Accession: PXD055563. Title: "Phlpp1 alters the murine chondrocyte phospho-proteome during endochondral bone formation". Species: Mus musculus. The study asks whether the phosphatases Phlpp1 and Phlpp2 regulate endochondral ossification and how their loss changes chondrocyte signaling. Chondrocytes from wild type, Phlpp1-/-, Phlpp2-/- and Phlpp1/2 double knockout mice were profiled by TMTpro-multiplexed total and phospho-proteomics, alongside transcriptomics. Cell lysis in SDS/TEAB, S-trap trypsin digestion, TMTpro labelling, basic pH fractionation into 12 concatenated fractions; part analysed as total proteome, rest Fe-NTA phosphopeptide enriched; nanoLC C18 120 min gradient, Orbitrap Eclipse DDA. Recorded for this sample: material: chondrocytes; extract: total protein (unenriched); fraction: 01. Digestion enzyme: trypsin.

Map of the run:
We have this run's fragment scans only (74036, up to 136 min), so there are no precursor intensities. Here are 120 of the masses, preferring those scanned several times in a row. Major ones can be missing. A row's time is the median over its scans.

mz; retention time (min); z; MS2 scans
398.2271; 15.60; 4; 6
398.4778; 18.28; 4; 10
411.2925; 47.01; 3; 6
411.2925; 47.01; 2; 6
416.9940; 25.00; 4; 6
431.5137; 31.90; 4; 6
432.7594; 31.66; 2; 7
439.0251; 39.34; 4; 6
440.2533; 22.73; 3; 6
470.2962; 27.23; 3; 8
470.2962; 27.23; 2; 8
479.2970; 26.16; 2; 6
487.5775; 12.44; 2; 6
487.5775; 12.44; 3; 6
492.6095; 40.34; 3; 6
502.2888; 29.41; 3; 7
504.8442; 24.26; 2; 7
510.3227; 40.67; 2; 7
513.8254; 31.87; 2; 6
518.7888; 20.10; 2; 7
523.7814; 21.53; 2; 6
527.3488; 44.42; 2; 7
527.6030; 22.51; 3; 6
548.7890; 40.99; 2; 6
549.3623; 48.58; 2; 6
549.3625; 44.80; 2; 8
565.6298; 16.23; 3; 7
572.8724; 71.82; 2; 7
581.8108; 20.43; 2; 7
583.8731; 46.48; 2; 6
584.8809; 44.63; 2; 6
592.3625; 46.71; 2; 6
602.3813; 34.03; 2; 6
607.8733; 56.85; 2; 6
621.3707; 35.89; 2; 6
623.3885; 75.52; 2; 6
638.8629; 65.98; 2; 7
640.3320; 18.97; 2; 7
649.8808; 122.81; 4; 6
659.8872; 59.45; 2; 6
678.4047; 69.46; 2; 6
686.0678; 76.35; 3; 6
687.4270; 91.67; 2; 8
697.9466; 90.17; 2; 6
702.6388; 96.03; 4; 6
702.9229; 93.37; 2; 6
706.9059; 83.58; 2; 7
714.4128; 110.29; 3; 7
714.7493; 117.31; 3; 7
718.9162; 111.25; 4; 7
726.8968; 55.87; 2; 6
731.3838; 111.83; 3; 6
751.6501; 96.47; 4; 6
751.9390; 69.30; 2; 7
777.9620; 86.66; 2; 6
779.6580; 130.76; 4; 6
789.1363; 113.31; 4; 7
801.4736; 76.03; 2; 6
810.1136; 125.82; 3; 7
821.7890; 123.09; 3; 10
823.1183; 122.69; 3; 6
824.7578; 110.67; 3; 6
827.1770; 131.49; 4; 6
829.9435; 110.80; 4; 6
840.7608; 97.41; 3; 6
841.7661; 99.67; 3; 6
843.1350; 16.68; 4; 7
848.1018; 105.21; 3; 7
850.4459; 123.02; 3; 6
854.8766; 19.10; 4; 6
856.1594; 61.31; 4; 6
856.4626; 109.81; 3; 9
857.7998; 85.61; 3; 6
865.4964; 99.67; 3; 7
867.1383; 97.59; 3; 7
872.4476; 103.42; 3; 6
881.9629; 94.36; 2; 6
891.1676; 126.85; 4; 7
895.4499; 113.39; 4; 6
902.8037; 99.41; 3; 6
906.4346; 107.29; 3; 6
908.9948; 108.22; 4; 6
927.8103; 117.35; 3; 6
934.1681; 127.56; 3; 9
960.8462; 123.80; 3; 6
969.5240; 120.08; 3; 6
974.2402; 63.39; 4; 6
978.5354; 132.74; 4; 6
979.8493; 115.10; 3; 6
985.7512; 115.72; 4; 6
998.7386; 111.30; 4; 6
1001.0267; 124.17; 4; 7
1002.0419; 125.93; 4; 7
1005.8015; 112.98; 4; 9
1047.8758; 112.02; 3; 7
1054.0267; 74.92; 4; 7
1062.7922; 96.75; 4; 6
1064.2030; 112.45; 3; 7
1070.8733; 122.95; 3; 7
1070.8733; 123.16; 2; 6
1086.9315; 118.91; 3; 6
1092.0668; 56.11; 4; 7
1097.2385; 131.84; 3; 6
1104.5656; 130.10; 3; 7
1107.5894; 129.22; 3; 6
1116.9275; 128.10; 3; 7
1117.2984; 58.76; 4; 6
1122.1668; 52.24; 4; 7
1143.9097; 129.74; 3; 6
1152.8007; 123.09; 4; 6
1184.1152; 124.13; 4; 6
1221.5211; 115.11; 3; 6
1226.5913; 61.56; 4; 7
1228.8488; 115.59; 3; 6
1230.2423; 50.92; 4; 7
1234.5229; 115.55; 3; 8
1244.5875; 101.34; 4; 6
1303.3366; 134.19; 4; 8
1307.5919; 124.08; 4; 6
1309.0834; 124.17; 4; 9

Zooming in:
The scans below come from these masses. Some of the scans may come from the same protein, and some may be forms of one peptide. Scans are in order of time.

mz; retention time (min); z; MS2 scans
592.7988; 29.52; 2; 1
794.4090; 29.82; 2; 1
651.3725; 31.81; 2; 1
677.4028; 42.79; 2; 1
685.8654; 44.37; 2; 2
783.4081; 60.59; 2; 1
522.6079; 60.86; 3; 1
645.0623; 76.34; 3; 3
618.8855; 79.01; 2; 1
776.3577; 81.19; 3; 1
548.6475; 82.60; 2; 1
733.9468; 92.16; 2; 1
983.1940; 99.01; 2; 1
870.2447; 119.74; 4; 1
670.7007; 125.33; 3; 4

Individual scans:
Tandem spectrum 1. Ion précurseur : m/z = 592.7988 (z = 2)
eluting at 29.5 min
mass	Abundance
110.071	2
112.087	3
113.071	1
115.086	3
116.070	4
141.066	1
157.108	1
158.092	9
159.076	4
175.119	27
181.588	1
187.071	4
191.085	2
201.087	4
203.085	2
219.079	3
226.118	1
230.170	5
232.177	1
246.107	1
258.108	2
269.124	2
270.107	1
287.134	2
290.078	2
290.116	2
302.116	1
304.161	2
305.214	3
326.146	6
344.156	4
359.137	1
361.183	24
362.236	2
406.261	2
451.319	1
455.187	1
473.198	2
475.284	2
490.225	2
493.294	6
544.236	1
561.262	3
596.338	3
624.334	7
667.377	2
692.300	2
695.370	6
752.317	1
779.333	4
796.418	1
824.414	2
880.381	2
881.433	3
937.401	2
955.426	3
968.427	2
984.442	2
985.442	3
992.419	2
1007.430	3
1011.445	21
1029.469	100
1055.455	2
Identified fragments:
175.119 y1+
361.183 y3+
158.092 y1-NH3+
624.334 b3+
493.294 b2+
695.370 b4+
344.156 y3-NH3+
779.333 y7+
305.214 whole tag
596.338 a3+
561.262 y5+
112.087 imm(R-NH3)
881.433 b6+
290.116 internal-SMA
692.300 y6+
406.261 b1+
490.225 y4+
824.414 b5+
475.284 b2-H2O+
667.377 a4+
304.161 y2+
473.198 y4-NH3+
258.108 internal-AEG
287.134 y2-NH3+
796.418 a5+
544.236 y5-NH3+
157.108 y1-H2O+
Ranked matches:
1. [TMTpro]-TSMAEGER 99%
Source protein: DNA-directed RNA polymerases I and III subunit RPAC2 (Polr1d, P97304)

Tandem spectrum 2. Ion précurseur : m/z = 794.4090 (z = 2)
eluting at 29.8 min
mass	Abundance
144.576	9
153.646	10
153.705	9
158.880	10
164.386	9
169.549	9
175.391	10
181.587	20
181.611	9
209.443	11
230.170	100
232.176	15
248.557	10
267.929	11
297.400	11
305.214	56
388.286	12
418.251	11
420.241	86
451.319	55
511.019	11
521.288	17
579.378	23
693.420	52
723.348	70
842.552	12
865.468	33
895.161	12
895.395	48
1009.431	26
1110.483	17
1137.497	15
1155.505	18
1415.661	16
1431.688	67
Identified fragments:
420.241 b1+
723.348 b4+
305.214 whole tag
451.319 y1+
693.420 y3+
895.395 b6+
865.468 y5+
1009.431 b7+
579.378 y2+
521.288 b2+
1137.497 b8+
Ranked matches:
1. [TMTpro]-DTSDGDNQK[TMTpro] 99%
Source protein: Cyclic AMP-dependent transcription factor ATF-6 alpha (Atf6, F6VAN0)

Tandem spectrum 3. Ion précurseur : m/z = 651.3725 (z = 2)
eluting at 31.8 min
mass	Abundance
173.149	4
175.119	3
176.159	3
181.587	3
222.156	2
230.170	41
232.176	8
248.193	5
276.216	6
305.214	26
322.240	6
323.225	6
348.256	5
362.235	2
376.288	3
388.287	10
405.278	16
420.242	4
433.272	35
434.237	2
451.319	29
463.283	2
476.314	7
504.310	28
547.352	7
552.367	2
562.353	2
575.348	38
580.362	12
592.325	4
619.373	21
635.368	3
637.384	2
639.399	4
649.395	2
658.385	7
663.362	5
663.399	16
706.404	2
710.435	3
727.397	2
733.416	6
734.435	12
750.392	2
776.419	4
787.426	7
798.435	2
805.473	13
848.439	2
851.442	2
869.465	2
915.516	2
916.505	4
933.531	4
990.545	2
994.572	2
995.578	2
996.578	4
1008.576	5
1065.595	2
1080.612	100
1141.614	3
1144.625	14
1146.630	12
Identified fragments:
575.348 b4+
433.272 b2+
451.319 y1+
504.310 b3+
305.214 whole tag
619.373 parent-CH4SO++
405.278 a2+
663.399 y3-CH4SO+
805.473 y5-CH4SO+
580.362 y2+
734.435 y4-CH4SO+
658.385 b5-CH4SO+
547.352 a4+
476.314 a3+
787.426 b6-CH4SO+
727.397 y3+
798.435 y4+
362.235 b1+
869.465 y5+
562.353 y2-H2O+
Ranked matches:
1. [TMTpro]-GAAAM[Oxidation]EK[TMTpro] 99%
Source protein: Phosphoserine aminotransferase (Psat1, Q99K85)

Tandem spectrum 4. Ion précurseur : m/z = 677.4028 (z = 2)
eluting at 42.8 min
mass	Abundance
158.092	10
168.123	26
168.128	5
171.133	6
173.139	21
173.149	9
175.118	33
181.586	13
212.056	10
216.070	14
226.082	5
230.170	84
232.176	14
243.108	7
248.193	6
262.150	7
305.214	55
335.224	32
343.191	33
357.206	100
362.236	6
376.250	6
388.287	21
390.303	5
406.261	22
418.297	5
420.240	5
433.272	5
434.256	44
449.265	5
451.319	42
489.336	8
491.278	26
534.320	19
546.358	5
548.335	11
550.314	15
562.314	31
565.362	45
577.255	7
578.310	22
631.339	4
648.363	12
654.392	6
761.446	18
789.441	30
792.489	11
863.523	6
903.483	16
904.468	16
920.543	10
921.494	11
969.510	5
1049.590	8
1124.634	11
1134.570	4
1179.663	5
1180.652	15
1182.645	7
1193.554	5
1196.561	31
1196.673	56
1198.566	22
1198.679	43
Identified fragments:
305.214 whole tag
565.362 y2+
434.256 b1+
451.319 y1+
562.314 b3+
789.441 b5+
491.278 b2+
406.261 a1+
534.320 a3+
761.446 a5+
903.483 b6+
548.335 y2-NH3+
792.489 y4+
920.543 y6+
243.108 internal-GAN
863.523 y5+
Ranked matches:
1. [TMTpro]-EGANINK[TMTpro] 98%
Source protein: Kinesin-like protein KIF1B (Kif1b, Q60575) (or a close relative)

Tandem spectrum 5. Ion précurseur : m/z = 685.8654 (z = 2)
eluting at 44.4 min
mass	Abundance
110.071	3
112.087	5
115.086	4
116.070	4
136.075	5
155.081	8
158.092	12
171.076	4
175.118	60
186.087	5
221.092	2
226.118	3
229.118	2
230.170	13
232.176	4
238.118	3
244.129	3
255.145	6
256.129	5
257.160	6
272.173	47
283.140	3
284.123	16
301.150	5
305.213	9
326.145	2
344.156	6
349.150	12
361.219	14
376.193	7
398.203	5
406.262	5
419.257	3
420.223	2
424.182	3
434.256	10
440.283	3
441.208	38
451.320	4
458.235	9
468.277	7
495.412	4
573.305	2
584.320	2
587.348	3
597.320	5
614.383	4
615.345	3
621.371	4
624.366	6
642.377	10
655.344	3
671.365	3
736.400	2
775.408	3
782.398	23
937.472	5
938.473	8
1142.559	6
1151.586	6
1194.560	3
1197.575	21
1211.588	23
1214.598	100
Identified fragments:
175.118 y1+
782.398 b4+
361.219 y3+
158.092 y1-NH3+
349.150 internal-YGQ
434.256 b1+
305.213 whole tag
257.160 y2-NH3+
136.075 imm(Y)
597.320 b2+
406.262 a1+
112.087 imm(R-NH3)
937.472 y8+
Ranked matches:
1. [TMTpro]-EYGQVESVR 95%
Source protein: RNA-binding protein 34 (Rbm34, Q8C5L7)

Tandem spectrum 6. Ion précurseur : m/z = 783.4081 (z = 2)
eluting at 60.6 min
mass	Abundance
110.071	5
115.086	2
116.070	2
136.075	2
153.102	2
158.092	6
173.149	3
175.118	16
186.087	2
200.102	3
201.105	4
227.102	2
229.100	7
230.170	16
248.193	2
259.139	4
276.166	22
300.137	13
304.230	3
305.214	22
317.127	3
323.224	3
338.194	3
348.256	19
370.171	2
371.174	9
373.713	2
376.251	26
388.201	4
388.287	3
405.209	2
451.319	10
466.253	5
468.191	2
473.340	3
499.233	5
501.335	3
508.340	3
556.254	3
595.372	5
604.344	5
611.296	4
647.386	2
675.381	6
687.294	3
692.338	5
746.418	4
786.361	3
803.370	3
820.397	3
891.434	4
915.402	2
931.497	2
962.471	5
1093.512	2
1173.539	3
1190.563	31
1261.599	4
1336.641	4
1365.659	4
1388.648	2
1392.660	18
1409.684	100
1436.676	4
Identified fragments:
1190.563 y11+
376.251 b1+
276.166 y2+
305.214 whole tag
348.256 a1+
175.118 y1+
300.137 internal-PMA
371.174 internal-PMAA
675.381 b4+
158.092 y1-NH3+
604.344 b3+
962.471 y9+
499.233 internal-PMAAQ
692.338 y6+
259.139 y2-NH3+
746.418 b5+
891.434 y8+
556.254 internal-PMAAQG
1173.539 y11-NH3+
820.397 y7+
803.370 y7-NH3+
317.127 internal-QGM
931.497 b7+
1093.512 y10+
405.209 y3+
647.386 a4+
Ranked matches:
1. [TMTpro]-APMAAQGMVETR 99%
Source protein: Guanine nucleotide-binding protein subunit alpha-13 (Gna13, P27601)

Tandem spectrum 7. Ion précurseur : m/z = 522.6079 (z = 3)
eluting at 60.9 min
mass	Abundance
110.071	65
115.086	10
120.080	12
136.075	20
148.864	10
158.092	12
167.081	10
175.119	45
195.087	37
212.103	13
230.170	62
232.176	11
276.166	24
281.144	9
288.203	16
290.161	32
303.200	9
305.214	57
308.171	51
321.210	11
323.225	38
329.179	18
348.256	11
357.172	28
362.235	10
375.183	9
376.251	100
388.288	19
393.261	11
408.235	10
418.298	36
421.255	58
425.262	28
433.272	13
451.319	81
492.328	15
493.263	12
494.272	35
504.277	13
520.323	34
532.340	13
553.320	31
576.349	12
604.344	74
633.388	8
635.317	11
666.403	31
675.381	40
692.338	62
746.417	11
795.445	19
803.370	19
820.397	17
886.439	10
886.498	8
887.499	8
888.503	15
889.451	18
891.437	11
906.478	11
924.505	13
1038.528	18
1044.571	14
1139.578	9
The same neutral mass as scan 6, in a different charge state and at about the same time. Recurring here: scan 6's b3+, b4+, b5+, y1+, y2+, y6+, y7+ and y8+.
Identified fragments:
376.251 b1+
604.344 b3+
692.338 y6+
305.214 whole tag
175.119 y1+
675.381 b4+
276.166 y2+
803.370 y7-NH3+
820.397 y7+
504.277 y4+
576.349 a3+
158.092 y1-NH3+
348.256 a1+
635.317 y5+
746.417 b5+
891.437 y8+
Ranked matches:
1. [TMTpro]-APMAAQGMVETR 99%
Source protein: Guanine nucleotide-binding protein subunit alpha-13 (Gna13, P27601)

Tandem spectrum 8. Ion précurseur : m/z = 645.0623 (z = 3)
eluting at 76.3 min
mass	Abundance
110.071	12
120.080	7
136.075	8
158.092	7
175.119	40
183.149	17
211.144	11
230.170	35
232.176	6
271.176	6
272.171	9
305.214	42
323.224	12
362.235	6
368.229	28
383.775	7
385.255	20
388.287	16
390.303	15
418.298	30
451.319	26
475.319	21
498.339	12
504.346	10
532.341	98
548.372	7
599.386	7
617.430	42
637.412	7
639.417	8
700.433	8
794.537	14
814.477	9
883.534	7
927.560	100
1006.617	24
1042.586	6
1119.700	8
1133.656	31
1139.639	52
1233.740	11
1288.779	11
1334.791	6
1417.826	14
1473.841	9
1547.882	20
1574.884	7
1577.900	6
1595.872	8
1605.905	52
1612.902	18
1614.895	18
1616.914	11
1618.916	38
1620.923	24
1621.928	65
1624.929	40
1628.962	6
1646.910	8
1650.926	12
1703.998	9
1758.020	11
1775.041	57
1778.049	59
Identified fragments:
927.560 y8+
1139.639 y10+
305.214 whole tag
175.119 y1+
368.229 y3-NH3+
1006.617 b4+
385.255 y3+
1417.826 b8-H2O+
794.537 b2+
498.339 y4+
1233.740 b6+
814.477 y7+
1119.700 b5+
700.433 y6+
158.092 y1-NH3+
599.386 y5+
271.176 y2-NH3+
362.235 b1+
1334.791 b7+
1042.586 y9+
1628.962 b10-NH3+
Ranked matches:
1. [TMTpro]-GK[TMTpro]PDLNTTLPIR 99%
Source protein: Methyl-CpG-binding domain protein 2 (Mbd2, Q9Z2E1)

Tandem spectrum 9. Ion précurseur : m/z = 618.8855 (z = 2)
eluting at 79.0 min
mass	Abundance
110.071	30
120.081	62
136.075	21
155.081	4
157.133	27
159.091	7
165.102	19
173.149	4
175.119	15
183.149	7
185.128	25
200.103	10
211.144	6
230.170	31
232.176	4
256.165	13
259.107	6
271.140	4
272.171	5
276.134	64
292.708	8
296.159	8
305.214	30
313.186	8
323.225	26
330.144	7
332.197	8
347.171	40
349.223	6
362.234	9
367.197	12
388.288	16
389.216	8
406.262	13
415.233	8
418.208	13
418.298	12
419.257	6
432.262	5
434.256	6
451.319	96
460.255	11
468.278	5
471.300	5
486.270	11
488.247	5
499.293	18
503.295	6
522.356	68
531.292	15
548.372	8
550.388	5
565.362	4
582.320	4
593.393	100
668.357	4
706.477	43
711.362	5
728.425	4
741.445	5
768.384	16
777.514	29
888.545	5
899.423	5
Identified fragments:
593.393 y3+
451.319 y1+
522.356 y2+
276.134 internal-FQ
120.081 imm(F)
706.477 y4+
347.171 internal-FQA
305.214 whole tag
777.514 y5+
157.133 a2+
185.128 b2+
531.292 b5+
256.165 internal-AIA
460.255 b4+
200.103 internal-QA
332.197 b3+
313.186 internal-QAI
389.216 internal-IFQ
503.295 a5+
432.262 a4+
888.545 y6-NH3+
Ranked matches:
1. AIFQAIAAK[TMTpro] 99%
Source protein: 6-phosphogluconate dehydrogenase, decarboxylating (Pgd, Q9DCD0)

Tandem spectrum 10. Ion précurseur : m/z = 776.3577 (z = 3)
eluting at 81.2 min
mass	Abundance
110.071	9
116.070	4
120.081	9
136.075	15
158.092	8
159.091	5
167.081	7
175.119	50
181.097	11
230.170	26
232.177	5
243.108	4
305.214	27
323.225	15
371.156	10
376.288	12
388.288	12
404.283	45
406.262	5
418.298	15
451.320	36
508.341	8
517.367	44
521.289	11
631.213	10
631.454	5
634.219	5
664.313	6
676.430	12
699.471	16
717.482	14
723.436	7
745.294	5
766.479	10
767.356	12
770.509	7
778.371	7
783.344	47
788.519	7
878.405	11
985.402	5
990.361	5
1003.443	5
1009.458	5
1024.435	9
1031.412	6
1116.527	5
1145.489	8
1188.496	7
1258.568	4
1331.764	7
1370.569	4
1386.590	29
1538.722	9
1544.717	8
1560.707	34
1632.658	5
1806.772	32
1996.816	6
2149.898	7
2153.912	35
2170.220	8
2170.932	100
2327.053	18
Identified fragments: no ion series assigned
Ranked matches: not identified

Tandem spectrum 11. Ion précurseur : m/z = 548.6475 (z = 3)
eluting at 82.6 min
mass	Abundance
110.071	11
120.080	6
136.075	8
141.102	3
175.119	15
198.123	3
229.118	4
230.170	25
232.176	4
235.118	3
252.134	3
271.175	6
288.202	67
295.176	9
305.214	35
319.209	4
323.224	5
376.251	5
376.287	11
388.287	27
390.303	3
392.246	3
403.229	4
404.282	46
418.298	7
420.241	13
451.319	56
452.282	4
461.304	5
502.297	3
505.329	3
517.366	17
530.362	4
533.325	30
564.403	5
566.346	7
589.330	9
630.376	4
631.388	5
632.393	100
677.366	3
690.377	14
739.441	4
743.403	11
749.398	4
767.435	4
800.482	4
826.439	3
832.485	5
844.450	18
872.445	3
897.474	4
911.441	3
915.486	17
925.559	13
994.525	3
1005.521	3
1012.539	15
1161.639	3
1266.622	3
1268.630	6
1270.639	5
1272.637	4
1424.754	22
Identified fragments:
632.393 b3+
288.202 y2+
404.282 b1+
305.214 whole tag
844.450 y8+
517.366 b2+
915.486 y9+
175.119 y1+
1012.539 y10+
690.377 y6+
376.287 a1+
743.403 y7-H2O+
589.330 y5+
271.175 y2-NH3+
403.229 y3+
800.482 b5+
897.474 y9-H2O+
229.118 internal-ID
826.439 y8-H2O+
252.134 internal-PAT[Dehydrated]
502.297 y4+
994.525 y10-H2O+
Ranked matches:
1. [TMTpro]-VIDPAT[Dehydrated]ATSVDLR 75%
Source protein: T-complex protein 1 subunit delta (Cct4, P80315), if the peptide is right

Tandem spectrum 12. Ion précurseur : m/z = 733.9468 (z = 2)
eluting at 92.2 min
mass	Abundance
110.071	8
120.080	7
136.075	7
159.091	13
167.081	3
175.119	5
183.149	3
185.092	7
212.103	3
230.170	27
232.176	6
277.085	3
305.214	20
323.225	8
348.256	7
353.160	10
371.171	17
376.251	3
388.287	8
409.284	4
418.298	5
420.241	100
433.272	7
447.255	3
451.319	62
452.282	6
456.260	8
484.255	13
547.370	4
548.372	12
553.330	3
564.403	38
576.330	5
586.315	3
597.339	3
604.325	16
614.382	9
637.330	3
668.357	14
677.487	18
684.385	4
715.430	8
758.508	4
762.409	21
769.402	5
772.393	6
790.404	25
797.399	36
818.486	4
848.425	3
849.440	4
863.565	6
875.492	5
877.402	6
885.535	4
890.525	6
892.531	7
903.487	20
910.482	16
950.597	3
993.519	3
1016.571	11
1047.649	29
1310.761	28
Identified fragments:
420.241 b1+
451.319 y1+
564.403 y2+
1047.649 y6+
790.404 b4+
762.409 a4+
903.487 b5+
305.214 whole tag
677.487 y3+
371.171 internal-PSW
604.325 b3+
159.091 imm(W)
484.255 internal-PSWI
1016.571 b6+
353.160 internal-PSW-H2O
185.092 internal-PS
863.565 y4+
772.393 b4-H2O+
875.492 a5+
576.330 a3+
586.315 b3-H2O+
597.339 internal-PSWII
167.081 internal-PS-H2O
950.597 y5+
Ranked matches:
1. [TMTpro]-DPSWIIK[TMTpro] 99%
Source protein: Presequence protease, mitochondrial (Pitrm1, Q8K411)

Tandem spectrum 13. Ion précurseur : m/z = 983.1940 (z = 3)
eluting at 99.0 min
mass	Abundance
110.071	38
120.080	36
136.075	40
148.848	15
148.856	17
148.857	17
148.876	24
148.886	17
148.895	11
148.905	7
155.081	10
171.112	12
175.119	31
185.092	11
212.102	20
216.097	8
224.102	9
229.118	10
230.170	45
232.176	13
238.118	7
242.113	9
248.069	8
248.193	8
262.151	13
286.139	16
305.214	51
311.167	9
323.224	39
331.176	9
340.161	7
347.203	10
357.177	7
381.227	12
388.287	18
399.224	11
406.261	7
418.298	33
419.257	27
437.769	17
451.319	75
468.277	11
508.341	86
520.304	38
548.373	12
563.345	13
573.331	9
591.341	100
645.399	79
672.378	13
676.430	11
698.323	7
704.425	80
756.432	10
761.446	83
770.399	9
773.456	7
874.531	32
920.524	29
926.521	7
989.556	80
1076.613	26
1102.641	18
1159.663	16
Identified fragments:
591.341 b3+
508.341 y2+
761.446 b5+
989.556 b7+
704.425 b4+
645.399 y3+
451.319 y1+
305.214 whole tag
136.075 imm(Y)
110.071 imm(H)
520.304 b2+
120.080 imm(F)
874.531 b6+
920.524 y5+
419.257 b1+
1076.613 y7+
1102.641 b8+
286.139 internal-GID
1159.663 b9+
563.345 a3+
171.112 internal-IG
676.430 a4+
399.224 internal-IGID
756.432 y4-NH3+
229.118 internal-ID
573.331 b3-H2O+
248.069 internal-SC[Carbamidomethyl]
773.456 y4+
Ranked matches:
1. [TMTpro]-NTAIGIDLGTTYSC[Carbamidomethyl]VGVFQHGK[TMTpro] via the M+1 peak 99%
Source protein: Heat shock 70 kDa protein 1A (Hspa1a, Q61696) (or a close relative)

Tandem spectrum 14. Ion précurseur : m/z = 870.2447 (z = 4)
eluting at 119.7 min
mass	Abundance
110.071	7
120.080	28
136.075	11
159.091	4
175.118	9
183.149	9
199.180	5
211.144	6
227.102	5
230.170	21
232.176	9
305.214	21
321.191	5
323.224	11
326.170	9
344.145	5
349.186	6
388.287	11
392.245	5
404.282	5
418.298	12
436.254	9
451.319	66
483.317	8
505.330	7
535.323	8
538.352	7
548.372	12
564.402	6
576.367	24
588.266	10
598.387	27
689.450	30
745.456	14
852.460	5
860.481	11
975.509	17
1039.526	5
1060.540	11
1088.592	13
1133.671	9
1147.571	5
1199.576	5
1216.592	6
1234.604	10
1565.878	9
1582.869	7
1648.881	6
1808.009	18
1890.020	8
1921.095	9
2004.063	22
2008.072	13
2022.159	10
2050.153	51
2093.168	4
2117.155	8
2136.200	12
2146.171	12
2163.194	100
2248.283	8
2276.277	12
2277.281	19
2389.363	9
Identified fragments:
451.319 y1+
2050.153 b12+
120.080 imm(F)
598.387 y2+
305.214 whole tag
2277.281 b14+
975.509 y5+
745.456 y3+
1088.592 y6+
2146.171 b13-H2O+
418.298 b1+
860.481 y4+
2022.159 a12+
1565.878 b8-NH3+
483.317 b3++
344.145 internal-LDD
Ranked matches:
1. [TMTpro]-IK[TMTpro]DAFERNPELQNLLLDDFFK[TMTpro] 99%
Source protein: 6-phosphogluconate dehydrogenase, decarboxylating (Pgd, Q9DCD0)

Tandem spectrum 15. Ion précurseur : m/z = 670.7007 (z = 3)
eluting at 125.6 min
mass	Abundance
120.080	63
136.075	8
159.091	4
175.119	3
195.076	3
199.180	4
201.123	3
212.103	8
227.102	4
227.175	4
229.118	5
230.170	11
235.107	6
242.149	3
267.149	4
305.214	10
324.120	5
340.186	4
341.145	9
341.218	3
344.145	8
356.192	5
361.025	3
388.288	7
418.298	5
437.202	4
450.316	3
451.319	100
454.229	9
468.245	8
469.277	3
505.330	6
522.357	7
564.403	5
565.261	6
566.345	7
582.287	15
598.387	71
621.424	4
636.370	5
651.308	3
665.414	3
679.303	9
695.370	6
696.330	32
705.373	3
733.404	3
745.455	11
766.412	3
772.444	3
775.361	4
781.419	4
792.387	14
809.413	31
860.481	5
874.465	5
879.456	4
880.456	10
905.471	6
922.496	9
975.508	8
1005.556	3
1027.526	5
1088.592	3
Compared with scan 14, this peptide measures about 1467.87 Da lighter. Recurring here: scan 14's y1+, y2+, y3+, y4+, y5+ and y6+. Moved by the same mass: scan 14's b12+ to 582.287 (b5+ here), b14+ to 809.413 (b7+ here).
Identified fragments:
451.319 y1+
598.387 y2+
120.080 imm(F)
696.330 b6+
809.413 b7+
582.287 b5+
792.387 b7-NH3+
745.455 y3+
305.214 whole tag
454.229 b4+
341.145 b3+
679.303 b6-NH3+
922.496 b8+
344.145 internal-LDD
212.103 b2+
975.508 y5+
468.245 internal-PELQ
695.370 internal-PELQNL
905.471 b8-NH3+
565.261 b5-NH3+
229.118 internal-LD
860.481 y4+
356.192 internal-LQN
324.120 b3-NH3+
781.419 a7+
227.102 internal-PE
199.180 internal-LL-CO
340.186 internal-PEL
437.202 b4-NH3+
227.175 internal-LL
469.277 internal-LQNL
201.123 internal-LD-CO
195.076 b2-NH3+
1088.592 y6+
242.149 internal-LQ
341.218 internal-NLL
Ranked matches:
1. NPELQNLLLDDFFK[TMTpro] 99%
Source protein: 6-phosphogluconate dehydrogenase, decarboxylating (Pgd, Q9DCD0)

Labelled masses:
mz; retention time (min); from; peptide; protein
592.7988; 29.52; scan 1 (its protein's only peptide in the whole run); [TMTpro]-TSMAEGER; Polr1d (rests on one peptide)
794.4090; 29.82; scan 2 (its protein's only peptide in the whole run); [TMTpro]-DTSDGDNQK[TMTpro]; Atf6 (rests on one peptide)
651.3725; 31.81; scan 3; [TMTpro]-GAAAM[Oxidation]EK[TMTpro]; Psat1
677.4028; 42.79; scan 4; [TMTpro]-EGANINK[TMTpro]; Kif1b (or a close relative)
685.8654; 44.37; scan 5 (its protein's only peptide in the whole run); [TMTpro]-EYGQVESVR; Rbm34 (rests on one peptide)
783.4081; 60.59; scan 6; [TMTpro]-APMAAQGMVETR; Gna13
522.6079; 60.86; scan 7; [TMTpro]-APMAAQGMVETR; Gna13
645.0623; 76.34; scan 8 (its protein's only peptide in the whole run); [TMTpro]-GK[TMTpro]PDLNTTLPIR; Mbd2 (rests on one peptide)
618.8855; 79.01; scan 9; AIFQAIAAK[TMTpro]; Pgd
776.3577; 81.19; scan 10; unlabelled; -
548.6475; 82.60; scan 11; [TMTpro]-VIDPAT[Dehydrated]ATSVDLR (uncertain); Cct4, if the peptide is right
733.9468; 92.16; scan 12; [TMTpro]-DPSWIIK[TMTpro]; Pitrm1
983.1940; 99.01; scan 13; [TMTpro]-NTAIGIDLGTTYSC[Carbamidomethyl]VGVFQHGK[TMTpro] via the M+1 peak; Hspa1a (or a close relative)
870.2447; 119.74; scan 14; [TMTpro]-IK[TMTpro]DAFERNPELQNLLLDDFFK[TMTpro]; Pgd
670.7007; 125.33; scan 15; NPELQNLLLDDFFK[TMTpro]; Pgd

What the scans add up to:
- Scans 9, 14 and 15: 3 peptides of 6-phosphogluconate dehydrogenase, decarboxylating (Pgd, Q9DCD0). These scans cover residues 155-163 and 376-396 of its 483 residues.